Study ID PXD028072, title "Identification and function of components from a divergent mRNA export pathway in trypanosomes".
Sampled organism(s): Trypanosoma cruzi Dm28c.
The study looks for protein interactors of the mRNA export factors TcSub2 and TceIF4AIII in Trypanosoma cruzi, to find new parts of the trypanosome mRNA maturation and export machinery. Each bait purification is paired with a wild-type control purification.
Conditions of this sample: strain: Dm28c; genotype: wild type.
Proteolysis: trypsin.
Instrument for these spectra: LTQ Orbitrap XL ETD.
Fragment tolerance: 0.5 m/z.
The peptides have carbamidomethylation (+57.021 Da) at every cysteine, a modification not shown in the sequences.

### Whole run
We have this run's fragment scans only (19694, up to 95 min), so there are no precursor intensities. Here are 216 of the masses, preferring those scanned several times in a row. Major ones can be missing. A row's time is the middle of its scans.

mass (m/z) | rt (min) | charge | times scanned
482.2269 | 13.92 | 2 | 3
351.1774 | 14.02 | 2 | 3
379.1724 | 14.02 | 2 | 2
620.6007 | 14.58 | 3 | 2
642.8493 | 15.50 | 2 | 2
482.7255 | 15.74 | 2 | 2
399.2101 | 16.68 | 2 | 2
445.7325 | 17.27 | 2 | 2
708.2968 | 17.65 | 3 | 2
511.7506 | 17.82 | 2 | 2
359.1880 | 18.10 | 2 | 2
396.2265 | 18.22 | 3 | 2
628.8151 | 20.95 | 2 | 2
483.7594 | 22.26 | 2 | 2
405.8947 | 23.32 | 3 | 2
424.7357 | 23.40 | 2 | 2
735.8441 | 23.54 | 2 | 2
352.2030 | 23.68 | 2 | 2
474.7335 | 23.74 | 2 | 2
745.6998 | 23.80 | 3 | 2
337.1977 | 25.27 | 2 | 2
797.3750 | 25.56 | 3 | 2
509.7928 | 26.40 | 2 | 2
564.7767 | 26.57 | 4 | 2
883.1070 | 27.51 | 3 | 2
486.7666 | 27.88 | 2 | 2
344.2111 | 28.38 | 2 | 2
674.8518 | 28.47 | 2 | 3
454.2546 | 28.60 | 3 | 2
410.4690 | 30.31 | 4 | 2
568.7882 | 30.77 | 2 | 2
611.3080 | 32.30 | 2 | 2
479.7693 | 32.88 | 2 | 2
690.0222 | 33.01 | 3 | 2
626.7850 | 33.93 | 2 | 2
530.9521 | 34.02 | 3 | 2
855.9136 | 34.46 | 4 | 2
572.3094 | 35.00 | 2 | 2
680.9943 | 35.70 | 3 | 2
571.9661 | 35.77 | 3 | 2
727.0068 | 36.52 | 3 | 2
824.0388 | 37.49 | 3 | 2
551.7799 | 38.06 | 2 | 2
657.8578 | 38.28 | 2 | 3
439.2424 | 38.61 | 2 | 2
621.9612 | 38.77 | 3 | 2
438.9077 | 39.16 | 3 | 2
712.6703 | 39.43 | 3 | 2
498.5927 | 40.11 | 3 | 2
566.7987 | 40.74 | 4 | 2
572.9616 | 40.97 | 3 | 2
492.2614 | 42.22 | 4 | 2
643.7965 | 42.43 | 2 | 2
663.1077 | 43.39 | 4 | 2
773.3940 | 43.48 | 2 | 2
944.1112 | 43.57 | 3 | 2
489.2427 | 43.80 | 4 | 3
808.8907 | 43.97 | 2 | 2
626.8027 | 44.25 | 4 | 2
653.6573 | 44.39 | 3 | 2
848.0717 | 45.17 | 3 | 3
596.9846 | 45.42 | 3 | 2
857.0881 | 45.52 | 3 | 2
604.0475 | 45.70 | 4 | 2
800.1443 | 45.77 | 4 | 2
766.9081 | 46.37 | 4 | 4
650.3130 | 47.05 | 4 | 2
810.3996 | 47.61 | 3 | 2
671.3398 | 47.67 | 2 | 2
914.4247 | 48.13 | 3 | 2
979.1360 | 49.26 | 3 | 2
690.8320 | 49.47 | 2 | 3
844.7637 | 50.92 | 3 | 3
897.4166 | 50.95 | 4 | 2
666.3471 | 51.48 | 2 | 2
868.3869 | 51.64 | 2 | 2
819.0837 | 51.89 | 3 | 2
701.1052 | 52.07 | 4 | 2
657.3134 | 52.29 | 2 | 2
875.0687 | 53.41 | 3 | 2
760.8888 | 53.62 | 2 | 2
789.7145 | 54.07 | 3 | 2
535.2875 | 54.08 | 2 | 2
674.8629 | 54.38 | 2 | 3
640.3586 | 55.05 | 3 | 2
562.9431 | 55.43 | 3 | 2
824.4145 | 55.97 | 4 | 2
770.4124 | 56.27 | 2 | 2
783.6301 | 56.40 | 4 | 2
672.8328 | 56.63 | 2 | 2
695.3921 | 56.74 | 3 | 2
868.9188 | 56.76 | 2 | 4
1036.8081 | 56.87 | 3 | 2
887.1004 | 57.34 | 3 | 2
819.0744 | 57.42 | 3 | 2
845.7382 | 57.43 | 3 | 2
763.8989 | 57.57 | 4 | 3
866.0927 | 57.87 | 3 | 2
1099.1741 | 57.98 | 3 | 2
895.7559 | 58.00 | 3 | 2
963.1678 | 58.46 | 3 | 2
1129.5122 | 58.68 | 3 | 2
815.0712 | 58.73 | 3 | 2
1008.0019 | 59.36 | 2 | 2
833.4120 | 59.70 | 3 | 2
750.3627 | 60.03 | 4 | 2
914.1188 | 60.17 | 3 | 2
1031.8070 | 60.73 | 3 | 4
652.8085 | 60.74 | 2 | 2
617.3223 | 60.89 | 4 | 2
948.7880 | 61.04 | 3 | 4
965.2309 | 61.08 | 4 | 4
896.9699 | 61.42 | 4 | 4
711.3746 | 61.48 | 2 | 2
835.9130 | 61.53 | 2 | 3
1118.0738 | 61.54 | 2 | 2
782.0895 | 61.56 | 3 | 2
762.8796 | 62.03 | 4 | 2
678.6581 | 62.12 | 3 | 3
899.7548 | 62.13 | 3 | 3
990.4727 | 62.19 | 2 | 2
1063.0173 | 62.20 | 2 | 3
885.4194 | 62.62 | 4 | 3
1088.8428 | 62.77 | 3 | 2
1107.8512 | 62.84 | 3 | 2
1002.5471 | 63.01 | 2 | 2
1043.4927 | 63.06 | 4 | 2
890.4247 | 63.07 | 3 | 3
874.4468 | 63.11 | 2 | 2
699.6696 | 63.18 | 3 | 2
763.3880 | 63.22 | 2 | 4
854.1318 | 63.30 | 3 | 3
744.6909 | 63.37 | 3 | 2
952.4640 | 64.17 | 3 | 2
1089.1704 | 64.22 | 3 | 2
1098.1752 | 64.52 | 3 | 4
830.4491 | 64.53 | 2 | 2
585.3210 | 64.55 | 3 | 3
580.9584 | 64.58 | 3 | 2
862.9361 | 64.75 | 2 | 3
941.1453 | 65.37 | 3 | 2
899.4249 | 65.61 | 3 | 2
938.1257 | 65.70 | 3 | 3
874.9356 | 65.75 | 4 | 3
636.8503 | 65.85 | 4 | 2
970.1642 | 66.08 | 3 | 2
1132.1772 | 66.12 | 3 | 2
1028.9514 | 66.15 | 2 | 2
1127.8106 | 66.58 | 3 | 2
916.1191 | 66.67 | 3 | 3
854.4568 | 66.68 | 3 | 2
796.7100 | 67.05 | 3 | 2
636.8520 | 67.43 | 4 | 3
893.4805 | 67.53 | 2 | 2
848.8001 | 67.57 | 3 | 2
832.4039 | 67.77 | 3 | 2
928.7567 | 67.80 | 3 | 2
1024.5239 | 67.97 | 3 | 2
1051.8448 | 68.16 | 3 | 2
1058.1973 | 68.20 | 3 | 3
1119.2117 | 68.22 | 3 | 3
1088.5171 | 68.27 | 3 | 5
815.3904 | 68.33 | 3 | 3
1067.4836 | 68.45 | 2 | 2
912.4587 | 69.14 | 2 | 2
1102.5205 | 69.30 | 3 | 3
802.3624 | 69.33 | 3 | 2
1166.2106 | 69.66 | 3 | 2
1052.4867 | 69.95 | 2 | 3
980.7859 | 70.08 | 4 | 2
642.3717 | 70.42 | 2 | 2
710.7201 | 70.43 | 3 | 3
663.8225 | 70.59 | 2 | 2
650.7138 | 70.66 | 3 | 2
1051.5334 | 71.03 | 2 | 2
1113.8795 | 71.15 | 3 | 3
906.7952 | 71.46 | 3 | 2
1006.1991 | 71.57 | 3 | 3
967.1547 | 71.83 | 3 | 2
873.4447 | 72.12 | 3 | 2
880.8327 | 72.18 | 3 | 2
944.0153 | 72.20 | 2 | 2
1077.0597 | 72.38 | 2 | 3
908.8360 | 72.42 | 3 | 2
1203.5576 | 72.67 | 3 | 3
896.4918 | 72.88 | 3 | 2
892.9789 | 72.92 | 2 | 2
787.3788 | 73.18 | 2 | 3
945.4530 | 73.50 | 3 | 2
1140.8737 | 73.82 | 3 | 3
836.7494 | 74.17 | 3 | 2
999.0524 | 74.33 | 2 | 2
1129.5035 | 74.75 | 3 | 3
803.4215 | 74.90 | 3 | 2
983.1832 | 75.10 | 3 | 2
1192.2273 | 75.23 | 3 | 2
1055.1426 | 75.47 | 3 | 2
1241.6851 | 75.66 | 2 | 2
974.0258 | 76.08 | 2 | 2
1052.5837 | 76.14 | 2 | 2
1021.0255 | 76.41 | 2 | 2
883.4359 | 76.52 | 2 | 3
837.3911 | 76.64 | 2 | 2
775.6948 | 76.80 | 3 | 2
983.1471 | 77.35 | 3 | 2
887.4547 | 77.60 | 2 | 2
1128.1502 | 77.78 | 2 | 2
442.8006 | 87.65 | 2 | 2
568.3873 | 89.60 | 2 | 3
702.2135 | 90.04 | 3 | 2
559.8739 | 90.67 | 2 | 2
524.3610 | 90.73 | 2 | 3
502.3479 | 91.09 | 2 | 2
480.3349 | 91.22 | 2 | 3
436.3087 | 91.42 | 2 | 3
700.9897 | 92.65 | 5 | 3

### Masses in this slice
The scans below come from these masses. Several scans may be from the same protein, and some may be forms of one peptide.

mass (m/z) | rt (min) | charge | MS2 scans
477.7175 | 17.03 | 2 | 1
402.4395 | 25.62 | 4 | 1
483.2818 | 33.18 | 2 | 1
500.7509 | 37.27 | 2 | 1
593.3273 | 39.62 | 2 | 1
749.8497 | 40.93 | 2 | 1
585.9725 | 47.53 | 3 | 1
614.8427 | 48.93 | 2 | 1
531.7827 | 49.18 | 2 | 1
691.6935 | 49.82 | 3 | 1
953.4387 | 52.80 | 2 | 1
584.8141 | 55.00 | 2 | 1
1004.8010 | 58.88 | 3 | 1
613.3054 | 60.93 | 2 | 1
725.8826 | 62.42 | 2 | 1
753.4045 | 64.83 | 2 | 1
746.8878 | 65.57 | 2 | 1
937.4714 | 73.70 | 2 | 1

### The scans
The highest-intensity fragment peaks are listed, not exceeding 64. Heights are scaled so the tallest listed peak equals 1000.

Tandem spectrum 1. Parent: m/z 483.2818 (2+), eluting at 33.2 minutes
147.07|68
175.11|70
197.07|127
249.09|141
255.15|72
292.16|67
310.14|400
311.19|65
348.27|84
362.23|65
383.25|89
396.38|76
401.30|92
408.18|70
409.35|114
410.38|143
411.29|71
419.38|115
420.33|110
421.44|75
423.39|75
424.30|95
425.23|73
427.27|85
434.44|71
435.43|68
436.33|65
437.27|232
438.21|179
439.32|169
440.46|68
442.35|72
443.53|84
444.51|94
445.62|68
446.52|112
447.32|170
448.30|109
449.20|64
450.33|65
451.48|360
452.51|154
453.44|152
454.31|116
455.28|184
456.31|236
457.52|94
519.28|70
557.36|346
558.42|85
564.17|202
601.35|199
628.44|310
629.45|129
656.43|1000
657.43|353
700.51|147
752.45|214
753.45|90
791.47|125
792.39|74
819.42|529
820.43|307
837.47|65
Fragment annotation: b6 = 656.43, b7 = 819.42, y2 = 310.14, b6+i = 657.43, b5 = 557.36, b7+i = 820.43, y6 = 752.45, b4 or b7^2 = 410.38, b2-NH3 = 197.07, a7 = 791.47, y3 = 409.35, y6+i = 753.45, b5+i = 558.42, y1 = 147.07, y2-H2O = 292.16, b3 = 311.19
ID: GRPVFVYK (confidence 99%)

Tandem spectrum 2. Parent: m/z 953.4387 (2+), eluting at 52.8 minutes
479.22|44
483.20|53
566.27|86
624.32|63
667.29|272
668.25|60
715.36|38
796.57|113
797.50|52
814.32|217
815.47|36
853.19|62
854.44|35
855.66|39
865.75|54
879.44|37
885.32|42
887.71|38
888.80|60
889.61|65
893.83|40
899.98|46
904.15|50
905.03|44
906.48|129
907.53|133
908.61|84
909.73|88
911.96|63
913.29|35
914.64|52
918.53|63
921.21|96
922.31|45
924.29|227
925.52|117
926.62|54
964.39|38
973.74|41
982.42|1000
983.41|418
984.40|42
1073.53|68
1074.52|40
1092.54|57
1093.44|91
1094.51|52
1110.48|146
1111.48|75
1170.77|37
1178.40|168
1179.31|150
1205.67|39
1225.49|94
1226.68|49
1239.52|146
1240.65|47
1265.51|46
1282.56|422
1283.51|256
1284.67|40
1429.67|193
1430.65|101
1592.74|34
Fragment annotation: y9 = 982.42, y12 = 1282.56, y9+i = 983.41, y6 = 667.29, y12+i = 1283.51, b8 = 924.29, y7 = 814.32, y13 = 1429.67, y10 = 1110.48, b11 = 1239.52, b8-H2O = 906.48, y13+i = 1430.65, y11 = 1225.49, y10-NH3 = 1093.44, y5 = 566.27, y10+i = 1111.48, b5 = 624.32, y6+i = 668.25, y10-NH3+i = 1094.51, y11+i = 1226.68, b11+i = 1240.65, y12-NH3 = 1265.51, y4 = 479.22, y8 = 885.32, y9-H2O = 964.39, y13^2 = 715.36, y7+i = 815.47, y14 = 1592.74
ID: LAEYFGDQPAFTSSNMK (confidence 99%)

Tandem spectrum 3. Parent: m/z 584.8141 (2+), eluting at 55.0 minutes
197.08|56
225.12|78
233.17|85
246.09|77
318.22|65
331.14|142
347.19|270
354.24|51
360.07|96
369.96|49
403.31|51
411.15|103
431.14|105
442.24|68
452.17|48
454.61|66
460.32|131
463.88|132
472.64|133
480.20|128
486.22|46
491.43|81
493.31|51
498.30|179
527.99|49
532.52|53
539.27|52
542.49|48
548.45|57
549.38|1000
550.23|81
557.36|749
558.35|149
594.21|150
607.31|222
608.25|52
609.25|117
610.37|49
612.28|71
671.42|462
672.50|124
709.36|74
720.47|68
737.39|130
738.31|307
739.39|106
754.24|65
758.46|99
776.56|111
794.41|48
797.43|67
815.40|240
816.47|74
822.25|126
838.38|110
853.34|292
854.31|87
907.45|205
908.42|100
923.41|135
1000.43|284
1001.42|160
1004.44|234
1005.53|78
Fragment annotation: y5 = 557.36, y6 = 671.42, y3 = 347.19, y8 = 815.40, b10-H2O = 1004.44, b5 = 498.30, b6-H2O = 594.21, y5+i = 558.35, b9 = 923.41, y4 = 460.32, b5-H2O = 480.20, b8 = 822.25, y6+i = 672.50, b4 = 411.15, y7 = 758.46, b2 = 225.12, y2 = 246.09, b7 = 709.36, y8+i = 816.47, b6 = 612.28, y4-H2O = 442.24, y8-H2O = 797.43, a2 = 197.08, y5-H2O = 539.27, b3 = 354.24, a8 = 794.41
ID: (pyro)-QLEGSNPLTVK (confidence 99%)

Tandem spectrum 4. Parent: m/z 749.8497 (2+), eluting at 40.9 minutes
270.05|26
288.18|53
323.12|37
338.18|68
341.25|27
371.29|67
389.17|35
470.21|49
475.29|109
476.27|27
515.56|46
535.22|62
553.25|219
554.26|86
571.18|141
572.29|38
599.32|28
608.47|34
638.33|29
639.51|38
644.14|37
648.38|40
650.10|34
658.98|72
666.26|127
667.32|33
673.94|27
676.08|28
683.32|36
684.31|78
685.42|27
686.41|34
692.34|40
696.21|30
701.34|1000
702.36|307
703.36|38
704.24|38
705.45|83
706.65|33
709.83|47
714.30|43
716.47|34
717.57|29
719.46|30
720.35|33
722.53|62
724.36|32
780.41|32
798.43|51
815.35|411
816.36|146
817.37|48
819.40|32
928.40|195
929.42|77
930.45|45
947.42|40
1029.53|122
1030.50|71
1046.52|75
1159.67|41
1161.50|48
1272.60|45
Fragment annotation: y5 = 701.34, y6 = 815.35, y5+i = 702.36, b6-H2O = 553.25, y7 = 928.40, y6+i = 816.36, b6 = 571.18, b7-H2O = 666.26, y8 = 1029.53, y3 = 475.29, y7+i = 929.42, y8+i = 1030.50, y2 = 338.18, b5 = 470.21, b11 = 1161.50, b6+i = 572.29, b4-H2O = 323.12, y5-H2O = 683.32, b8-H2O = 780.41, y3+i = 476.27, b4 = 341.25
ID: (pyro)-QATGETLNPEHYR (confidence 99%)

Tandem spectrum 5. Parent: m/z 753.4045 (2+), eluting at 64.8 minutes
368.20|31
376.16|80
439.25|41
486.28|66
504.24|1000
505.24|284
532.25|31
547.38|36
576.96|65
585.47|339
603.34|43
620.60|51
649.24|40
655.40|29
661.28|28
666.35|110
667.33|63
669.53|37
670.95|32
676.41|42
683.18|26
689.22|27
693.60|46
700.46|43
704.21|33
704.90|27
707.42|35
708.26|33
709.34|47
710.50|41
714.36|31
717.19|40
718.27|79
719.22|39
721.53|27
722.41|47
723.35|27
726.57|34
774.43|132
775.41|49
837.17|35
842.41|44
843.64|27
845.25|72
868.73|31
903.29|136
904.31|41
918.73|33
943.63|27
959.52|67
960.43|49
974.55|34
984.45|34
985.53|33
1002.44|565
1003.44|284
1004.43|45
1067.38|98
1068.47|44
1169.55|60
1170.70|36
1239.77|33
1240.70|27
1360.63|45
Fragment annotation: y4 = 504.24, b10 = 1002.44, y10^2 = 585.47, y4+i = 505.24, b10+i = 1003.44, b9 = 903.29, b8 = 774.43, y7 = 845.25, y8 = 959.52, y4-H2O = 486.28, y10 = 1169.55, y8+i = 960.43, b8+i = 775.41, y5 = 603.34, b9+i = 904.31, y10+i = 1170.70, b6 = 547.38, b10-H2O = 984.45, y6-H2O = 714.36, b7 = 661.28
ID: (pyro)-QGPAPLNLEVPPYK (confidence 99%)

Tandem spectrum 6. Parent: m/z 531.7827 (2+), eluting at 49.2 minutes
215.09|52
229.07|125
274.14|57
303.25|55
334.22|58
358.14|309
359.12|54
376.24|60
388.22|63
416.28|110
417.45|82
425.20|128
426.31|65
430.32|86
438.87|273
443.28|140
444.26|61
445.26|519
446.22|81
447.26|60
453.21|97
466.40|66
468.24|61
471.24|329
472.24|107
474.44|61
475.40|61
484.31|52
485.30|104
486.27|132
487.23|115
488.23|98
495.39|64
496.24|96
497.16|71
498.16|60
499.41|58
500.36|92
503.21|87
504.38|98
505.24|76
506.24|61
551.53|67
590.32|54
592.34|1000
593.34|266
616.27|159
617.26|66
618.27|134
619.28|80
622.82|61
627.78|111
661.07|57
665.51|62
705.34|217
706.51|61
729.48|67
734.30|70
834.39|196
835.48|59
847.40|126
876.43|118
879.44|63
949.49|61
Fragment annotation: y5 = 592.34, y4 = 445.26, b4 = 471.24, b3 = 358.14, y5+i = 593.34, y6 = 705.34, y7 = 834.39, b5 = 618.27, b2 = 229.07, b4+i = 472.24, b4-H2O = 453.21, y4+i = 446.22, y3 = 388.22, y6+i = 706.51, y8 = 949.49, y7+i = 835.48, y2 = 274.14, a5 = 590.32, b3+i = 359.12
ID: LDEIFGNVR (confidence 99%)

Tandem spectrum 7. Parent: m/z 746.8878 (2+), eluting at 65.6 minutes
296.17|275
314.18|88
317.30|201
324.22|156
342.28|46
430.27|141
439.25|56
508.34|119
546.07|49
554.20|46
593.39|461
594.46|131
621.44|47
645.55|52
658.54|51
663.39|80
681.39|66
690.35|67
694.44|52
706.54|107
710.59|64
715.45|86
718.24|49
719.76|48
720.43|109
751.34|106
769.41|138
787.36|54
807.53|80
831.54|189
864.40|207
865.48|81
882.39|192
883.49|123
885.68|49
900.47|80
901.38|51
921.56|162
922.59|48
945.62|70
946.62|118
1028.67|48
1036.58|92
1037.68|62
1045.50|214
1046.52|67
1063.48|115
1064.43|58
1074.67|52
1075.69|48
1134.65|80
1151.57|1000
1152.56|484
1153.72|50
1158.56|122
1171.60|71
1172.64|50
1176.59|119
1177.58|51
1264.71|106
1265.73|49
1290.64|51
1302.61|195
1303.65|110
Fragment annotation: y10 = 1151.57, y10+i = 1152.56, y5 = 593.39, b8-H2O = 1045.50, y3 = 317.30, b7-H2O = 882.39, y8 = 921.56, b2-H2O = 324.22, y4 = 430.27, b6-H2O = 769.41, y5+i = 594.46, b7-H2O+i = 883.49, b9-H2O = 1158.56, b9 = 1176.59, b8 = 1063.48, y6 = 706.54, y11 = 1264.71, y9 = 1036.58, a2 = 314.18, y10-NH3 = 1134.65, b7 = 900.47, y7 = 807.53, b11^2 = 681.39, y9+i = 1037.68, b8+i = 1064.43, b3-H2O = 439.25, b6 = 787.36, b7+i = 901.38, b9+i = 1177.58, y11+i = 1265.73, y8+i = 922.59, b4-H2O = 554.20, b2 = 342.28
ID: (ac)-WIDDNTIYIGKL (confidence 80%)

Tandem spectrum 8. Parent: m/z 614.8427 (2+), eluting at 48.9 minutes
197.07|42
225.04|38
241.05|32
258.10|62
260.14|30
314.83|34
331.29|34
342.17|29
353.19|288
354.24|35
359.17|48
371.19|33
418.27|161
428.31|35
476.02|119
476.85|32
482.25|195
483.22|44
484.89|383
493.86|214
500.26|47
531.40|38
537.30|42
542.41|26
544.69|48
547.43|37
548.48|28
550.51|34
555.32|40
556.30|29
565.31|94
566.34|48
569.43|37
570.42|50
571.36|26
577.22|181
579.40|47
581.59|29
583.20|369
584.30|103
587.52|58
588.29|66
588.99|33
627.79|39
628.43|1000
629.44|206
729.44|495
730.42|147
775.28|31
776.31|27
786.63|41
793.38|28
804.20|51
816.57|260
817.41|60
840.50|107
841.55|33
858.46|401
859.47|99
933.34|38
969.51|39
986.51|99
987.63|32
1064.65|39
Fragment annotation: y6 = 628.43, y7 = 729.44, y8 = 858.46, y9-H2O^2 = 484.89, b5-H2O = 583.20, b3-H2O = 353.19, y9^2 = 493.86, y6+i = 629.44, b4-H2O = 482.25, y4 = 418.27, y7+i = 730.42, y8-H2O = 840.50, y8+i = 859.47, y9 = 986.51, b4 = 500.26, b10-H2O = 1064.65, y5 = 531.40, b2-H2O = 225.04, y3 = 331.29, y6^2 = 314.83, b3 = 371.19, y9+i = 987.63, y2 = 260.14, b7-H2O = 793.38
ID: ELQETPLSALK (confidence 99%)

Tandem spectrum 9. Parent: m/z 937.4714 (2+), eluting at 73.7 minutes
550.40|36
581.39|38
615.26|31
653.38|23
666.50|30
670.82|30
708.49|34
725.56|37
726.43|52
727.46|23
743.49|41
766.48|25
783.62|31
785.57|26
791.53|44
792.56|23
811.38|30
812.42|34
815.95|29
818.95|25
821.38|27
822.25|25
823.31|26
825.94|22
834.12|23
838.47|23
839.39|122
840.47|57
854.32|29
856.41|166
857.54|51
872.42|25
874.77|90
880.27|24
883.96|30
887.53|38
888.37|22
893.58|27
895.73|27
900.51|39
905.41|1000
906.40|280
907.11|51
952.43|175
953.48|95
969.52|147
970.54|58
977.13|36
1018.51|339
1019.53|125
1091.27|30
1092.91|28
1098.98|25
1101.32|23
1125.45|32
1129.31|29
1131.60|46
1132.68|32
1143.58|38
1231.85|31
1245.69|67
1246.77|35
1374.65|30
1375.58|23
Fragment annotation: y7 = 905.41, y8 = 1018.51, y7+i = 906.40, b8-NH3 = 952.43, b7 = 856.41, b8 = 969.52, y8+i = 1019.53, b7-NH3 = 839.39, b8-NH3+i = 953.48, y10 = 1245.69, b8+i = 970.54, b7-NH3+i = 840.47, b7+i = 857.54, y9 = 1131.60, y4 = 550.40, y10+i = 1246.77, y9+i = 1132.68, y11 = 1374.65, b7-H2O = 838.47, y11+i = 1375.58
ID: AWELENLLPEEFVER (confidence 90%)

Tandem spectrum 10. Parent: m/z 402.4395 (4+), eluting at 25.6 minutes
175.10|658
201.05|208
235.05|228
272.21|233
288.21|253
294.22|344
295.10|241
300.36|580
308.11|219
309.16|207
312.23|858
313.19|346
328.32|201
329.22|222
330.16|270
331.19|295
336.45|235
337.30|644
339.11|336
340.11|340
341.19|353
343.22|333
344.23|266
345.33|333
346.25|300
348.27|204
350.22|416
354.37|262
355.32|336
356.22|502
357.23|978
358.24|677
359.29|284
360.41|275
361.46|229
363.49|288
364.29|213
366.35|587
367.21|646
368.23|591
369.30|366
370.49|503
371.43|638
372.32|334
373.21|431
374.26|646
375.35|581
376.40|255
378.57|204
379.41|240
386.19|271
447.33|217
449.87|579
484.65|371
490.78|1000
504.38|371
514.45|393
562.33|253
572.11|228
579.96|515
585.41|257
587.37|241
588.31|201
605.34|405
Fragment annotation: y2 = 312.23, y1 = 175.10, y7^2 = 449.87, y8^2 = 514.45, b6^2 = 355.32, b2 = 235.05, y9^2 = 572.11
ID: HPETDEARFPDHR (confidence 99%)

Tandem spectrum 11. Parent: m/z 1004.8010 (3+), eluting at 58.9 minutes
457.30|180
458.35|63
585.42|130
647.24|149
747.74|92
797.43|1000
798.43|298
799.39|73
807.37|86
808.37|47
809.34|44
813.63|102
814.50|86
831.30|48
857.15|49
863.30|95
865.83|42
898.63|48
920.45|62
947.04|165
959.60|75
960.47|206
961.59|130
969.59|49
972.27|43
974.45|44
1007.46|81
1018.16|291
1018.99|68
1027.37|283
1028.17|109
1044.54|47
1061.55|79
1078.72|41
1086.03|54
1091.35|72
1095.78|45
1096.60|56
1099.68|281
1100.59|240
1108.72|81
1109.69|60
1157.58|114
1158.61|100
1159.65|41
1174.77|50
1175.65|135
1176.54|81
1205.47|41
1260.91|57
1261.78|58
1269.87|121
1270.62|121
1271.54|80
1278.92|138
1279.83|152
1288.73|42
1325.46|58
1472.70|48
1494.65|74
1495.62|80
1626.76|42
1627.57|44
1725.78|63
Fragment annotation: y8 = 797.43, y8+i = 798.43, b19-H2O^2 = 1018.16, b19^2 = 1027.37, b20-H2O^2 = 1099.68, y9 = 960.47, y4 = 457.30, b6 = 647.24, b24^2 = 1278.92, y11 = 1175.65, y6 = 585.42, y9+i = 961.59, b24-H2O^2 = 1269.87, y12-H2O = 1270.62, b15^2 = 813.63, b16^2 = 863.30, b7 = 807.37, y11+i = 1176.54, b9 = 1007.46, b20^2 = 1108.72, y12-H2O+i = 1271.54, y10 = 1061.55, y4+i = 458.35, y22-H2O^2 = 1174.77, y12 = 1288.73
ID: YSDPALCTVDTSSEVVLNTYPDGAPQGR (confidence 90%)

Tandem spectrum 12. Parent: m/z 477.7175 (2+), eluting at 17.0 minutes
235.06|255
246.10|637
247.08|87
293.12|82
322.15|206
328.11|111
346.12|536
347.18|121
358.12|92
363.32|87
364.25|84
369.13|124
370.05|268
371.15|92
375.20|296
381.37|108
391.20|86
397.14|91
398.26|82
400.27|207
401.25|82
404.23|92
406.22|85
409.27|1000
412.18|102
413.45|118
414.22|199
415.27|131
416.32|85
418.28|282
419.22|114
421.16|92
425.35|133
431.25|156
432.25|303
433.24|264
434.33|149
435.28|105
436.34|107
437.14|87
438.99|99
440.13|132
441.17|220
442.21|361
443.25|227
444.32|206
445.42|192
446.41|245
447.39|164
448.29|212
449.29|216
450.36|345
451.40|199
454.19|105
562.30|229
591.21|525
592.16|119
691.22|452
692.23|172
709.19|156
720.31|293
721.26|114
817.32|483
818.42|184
Fragment annotation: y7^2 = 409.27, y2 = 246.10, b3-H2O = 346.12, y5 = 591.21, y7 = 817.32, b6-H2O = 691.22, y3 = 375.20, y6 = 720.31, b2 = 235.06, y7+i = 818.42, b6-H2O+i = 692.23, b6 = 709.19, y5+i = 592.16, y6+i = 721.26, y3-NH3 = 358.12
ID: HPETDEAR (confidence 95%)

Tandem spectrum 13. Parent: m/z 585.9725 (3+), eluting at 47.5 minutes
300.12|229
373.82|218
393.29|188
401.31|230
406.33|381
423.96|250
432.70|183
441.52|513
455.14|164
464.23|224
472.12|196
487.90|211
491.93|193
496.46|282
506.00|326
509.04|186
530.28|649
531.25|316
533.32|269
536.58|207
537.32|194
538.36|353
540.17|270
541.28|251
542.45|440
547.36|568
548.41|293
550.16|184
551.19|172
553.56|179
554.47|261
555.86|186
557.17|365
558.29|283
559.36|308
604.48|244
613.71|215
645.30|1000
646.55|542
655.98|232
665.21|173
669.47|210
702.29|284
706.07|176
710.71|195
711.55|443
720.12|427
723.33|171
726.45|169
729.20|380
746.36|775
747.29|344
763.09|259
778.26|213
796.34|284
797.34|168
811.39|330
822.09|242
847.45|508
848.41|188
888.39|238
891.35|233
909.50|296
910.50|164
Fragment annotation: y5 = 645.30, y6 = 746.36, y4 = 530.28, y7 = 847.45, y13^2 = 729.20, y6+i = 747.29, b9^2 = 506.00, b8 = 909.50, b7 = 796.34, y14^2 = 822.09, y3 = 401.31, b2 = 300.12, y6^2 = 373.82, b11^2 = 613.71, y7+i = 848.41, b7+i = 797.34, b8^2 = 455.14, b8+i = 910.50
ID: IWQHGSSLTTDELLR (confidence 99%)

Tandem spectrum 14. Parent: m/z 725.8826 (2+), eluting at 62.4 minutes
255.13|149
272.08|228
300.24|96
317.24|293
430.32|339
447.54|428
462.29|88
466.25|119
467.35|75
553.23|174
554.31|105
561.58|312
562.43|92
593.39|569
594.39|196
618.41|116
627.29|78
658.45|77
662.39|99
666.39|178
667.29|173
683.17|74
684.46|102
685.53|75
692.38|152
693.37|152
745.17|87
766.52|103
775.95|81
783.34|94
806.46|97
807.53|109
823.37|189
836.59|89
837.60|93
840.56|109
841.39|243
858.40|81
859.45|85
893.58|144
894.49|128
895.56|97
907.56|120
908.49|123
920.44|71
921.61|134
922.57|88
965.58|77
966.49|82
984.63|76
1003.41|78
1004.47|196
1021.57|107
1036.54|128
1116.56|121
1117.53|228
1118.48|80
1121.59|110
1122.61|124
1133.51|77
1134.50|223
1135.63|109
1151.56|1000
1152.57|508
Fragment annotation: y10 = 1151.56, y5 = 593.39, y10+i = 1152.57, y4 = 430.32, y3 = 317.24, b7-NH3 = 841.39, b9-NH3 = 1117.53, b9 = 1134.50, b8-NH3 = 1004.47, y5+i = 594.39, y8 = 921.61, y9 = 1036.54, b9-H2O = 1116.56, y7 = 807.53, b9+i = 1135.63, b8 = 1021.57, b2 or y3-NH3 = 300.24, y8+i = 922.57, b7 = 858.40, b9-NH3+i = 1118.48, b8-H2O = 1003.41, b5-NH3 = 627.29, y10-H2O = 1133.51
ID: WIDDNTIYIGKL (confidence 99%)

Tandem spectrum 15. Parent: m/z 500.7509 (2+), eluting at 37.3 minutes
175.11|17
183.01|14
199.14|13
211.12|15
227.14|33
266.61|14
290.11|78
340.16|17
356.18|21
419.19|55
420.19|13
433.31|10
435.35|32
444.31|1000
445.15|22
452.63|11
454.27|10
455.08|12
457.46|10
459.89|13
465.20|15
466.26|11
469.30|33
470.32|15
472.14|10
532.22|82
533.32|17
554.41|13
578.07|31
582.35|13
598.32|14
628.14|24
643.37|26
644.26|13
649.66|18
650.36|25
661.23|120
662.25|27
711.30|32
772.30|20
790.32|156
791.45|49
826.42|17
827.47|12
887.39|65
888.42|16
Fragment annotation: y7^2 = 444.31, y6 = 790.32, y5 = 661.23, y4 = 532.22, y2 = 290.11, y7 = 887.39, y3 = 419.19, y6+i = 791.45, b4 = 469.30, b6 = 711.30, y7-H2O^2 = 435.35, y5+i = 662.25, y5-H2O = 643.37, y6-H2O = 772.30, y4+i = 533.32, y7+i = 888.42, y3+i = 420.19
ID: LPEELEDR (confidence 99%)

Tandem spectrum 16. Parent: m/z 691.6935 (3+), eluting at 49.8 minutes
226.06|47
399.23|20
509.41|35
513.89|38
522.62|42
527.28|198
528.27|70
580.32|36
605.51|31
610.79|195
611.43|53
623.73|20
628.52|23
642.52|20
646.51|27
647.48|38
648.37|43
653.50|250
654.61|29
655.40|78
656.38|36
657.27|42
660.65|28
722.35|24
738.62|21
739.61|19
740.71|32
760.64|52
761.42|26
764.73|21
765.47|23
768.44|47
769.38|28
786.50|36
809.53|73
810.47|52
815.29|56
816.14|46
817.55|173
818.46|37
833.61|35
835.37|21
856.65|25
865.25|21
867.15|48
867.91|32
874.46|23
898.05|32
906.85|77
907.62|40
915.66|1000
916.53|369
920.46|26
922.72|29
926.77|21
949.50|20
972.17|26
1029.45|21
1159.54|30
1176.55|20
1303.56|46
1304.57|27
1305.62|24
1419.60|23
Fragment annotation: y8 or y16^2 = 915.66, b11^2 or y17^3 = 653.50, y5 = 527.28, y16^3 = 610.79, y14^2 = 817.55, y6 = 655.40, y5+i = 528.27, y13^2 = 760.64, y15^2 = 867.15, b2-H2O = 226.06, y7 = 768.44, y6+i = 656.38, y10 = 1159.54, y7+i = 769.38, b16^2 = 920.46, b9 = 1029.45, y11^2 = 623.73
ID: DKPVNSWSDEFLKPPVSK (confidence 99%)

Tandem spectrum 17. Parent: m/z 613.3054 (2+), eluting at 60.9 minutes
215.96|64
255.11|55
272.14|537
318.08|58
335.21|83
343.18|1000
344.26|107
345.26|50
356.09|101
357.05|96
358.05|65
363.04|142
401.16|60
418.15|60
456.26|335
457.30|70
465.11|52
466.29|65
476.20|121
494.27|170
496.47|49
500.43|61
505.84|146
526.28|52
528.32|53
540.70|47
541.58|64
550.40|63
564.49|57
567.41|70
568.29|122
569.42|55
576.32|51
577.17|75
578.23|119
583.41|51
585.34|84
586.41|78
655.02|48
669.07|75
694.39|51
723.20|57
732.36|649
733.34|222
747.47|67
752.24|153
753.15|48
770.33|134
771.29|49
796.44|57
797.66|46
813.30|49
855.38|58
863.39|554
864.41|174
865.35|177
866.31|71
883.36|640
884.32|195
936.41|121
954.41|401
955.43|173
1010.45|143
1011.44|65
Fragment annotation: y3 = 343.18, y6 = 732.36, b8 = 883.36, y7 = 863.39, y2 = 272.14, b9 = 954.41, y4 = 456.26, y6+i = 733.34, b8+i = 884.32, b8-H2O = 865.35, y7+i = 864.41, b9+i = 955.43, b5 = 494.27, b7-H2O = 752.24, y8^2 = 505.84, y8 = 1010.45, b4 = 363.04, b7 = 770.33, b9-H2O = 936.41, b5-H2O = 476.20, y5-H2O = 585.34, a4 = 335.21, b8-H2O+i = 866.31, y4+i = 457.30, y8+i = 1011.44, b3 = 215.96, a8 = 855.38, y2-NH3 = 255.11, b7+i = 771.29, b7-H2O+i = 753.15
ID: SGAFMEFLAPR (confidence 99%)

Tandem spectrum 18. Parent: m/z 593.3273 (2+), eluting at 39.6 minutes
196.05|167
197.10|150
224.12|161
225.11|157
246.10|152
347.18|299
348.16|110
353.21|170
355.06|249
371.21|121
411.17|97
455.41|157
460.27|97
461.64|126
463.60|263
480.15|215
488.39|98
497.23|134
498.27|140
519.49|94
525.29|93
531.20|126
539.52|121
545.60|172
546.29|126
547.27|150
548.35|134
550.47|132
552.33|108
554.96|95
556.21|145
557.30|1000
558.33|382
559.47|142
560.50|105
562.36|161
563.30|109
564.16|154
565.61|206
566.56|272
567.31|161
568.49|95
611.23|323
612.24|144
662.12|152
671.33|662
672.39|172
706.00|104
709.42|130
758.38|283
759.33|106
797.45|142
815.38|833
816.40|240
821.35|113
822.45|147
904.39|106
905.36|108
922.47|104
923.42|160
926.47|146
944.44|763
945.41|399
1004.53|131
Compared with scan 3, this peptide measures about 17.03 Da heavier. The peaks in common include that scan's y2, y3, y4, y5, y6, y7 and y8. Shifted by that mass: scan 3's b3 to 371.21.
Fragment annotation: y5 = 557.30, y8 = 815.38, y9 = 944.44, y6 = 671.33, y9+i = 945.41, y5+i = 558.33, b6-H2O = 611.23, y3 = 347.18, y7 = 758.38, y8+i = 816.40, y6+i = 672.39, b3-H2O = 353.21, b2-H2O = 224.12, b9-NH3 = 923.42, y2 = 246.10, y9-H2O = 926.47, b5-H2O = 497.23, b3 = 371.21, b8-H2O = 821.35, y7+i = 759.33, b9-H2O = 922.47, y4 = 460.27, b4-NH3 = 411.17
ID: QLEGSNPLTVK (confidence 99%)

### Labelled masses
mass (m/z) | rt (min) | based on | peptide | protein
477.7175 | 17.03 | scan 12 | HPETDEAR | Reiske iron-sulfur protein (V5DKE1)
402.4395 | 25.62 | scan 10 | HPETDEARFPDHR | Reiske iron-sulfur protein (V5DKE1)
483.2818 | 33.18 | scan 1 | GRPVFVYK | Reiske iron-sulfur protein (V5DKE1)
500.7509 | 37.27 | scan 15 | LPEELEDR | Reiske iron-sulfur protein (V5DKE1)
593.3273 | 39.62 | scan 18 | QLEGSNPLTVK | Reiske iron-sulfur protein (V5DKE1)
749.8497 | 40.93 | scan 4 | (pyro)-QATGETLNPEHYR | carboxypeptidase Taq (V5DQA0)
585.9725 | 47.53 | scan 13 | IWQHGSSLTTDELLR | carboxypeptidase Taq (V5DQA0)
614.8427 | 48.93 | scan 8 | ELQETPLSALK | Reiske iron-sulfur protein (V5DKE1)
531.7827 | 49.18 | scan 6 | LDEIFGNVR | carboxypeptidase Taq (V5DQA0)
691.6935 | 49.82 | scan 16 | DKPVNSWSDEFLKPPVSK | Reiske iron-sulfur protein (V5DKE1)
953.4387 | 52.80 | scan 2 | LAEYFGDQPAFTSSNMK | carboxypeptidase Taq (V5DQA0)
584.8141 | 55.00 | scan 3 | (pyro)-QLEGSNPLTVK | Reiske iron-sulfur protein (V5DKE1)
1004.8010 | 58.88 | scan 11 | YSDPALCTVDTSSEVVLNTYPDGAPQGR | Reiske iron-sulfur protein (V5DKE1)
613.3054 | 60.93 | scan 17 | SGAFMEFLAPR | carboxypeptidase Taq (V5DQA0)
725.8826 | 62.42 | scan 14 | WIDDNTIYIGKL | Reiske iron-sulfur protein (V5DKE1)
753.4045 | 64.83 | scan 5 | (pyro)-QGPAPLNLEVPPYK | Reiske iron-sulfur protein (V5DKE1)
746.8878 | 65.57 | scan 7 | (ac)-WIDDNTIYIGKL (uncertain) | Reiske iron-sulfur protein (V5DKE1), if the peptide is right
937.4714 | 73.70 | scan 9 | AWELENLLPEEFVER | carboxypeptidase Taq (V5DQA0)

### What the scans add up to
- Scans 1, 3, 5, 8, 10, 11, 12, 14, 15, 16 and 18: 10 peptides of Reiske iron-sulfur protein (TCDM_03402, V5DKE1). These scans cover residues 24-52, 64-91, 122-129, 191-198, 206-229 and 272-297 of its 297 residues. Scan 7 may belong here too.
- Scans 2, 4, 6, 9, 13 and 17: 6 peptides of carboxypeptidase Taq (TCDM_01553, V5DQA0). These scans cover residues 88-102, 169-177, 309-336 and 464-491 of its 503 residues.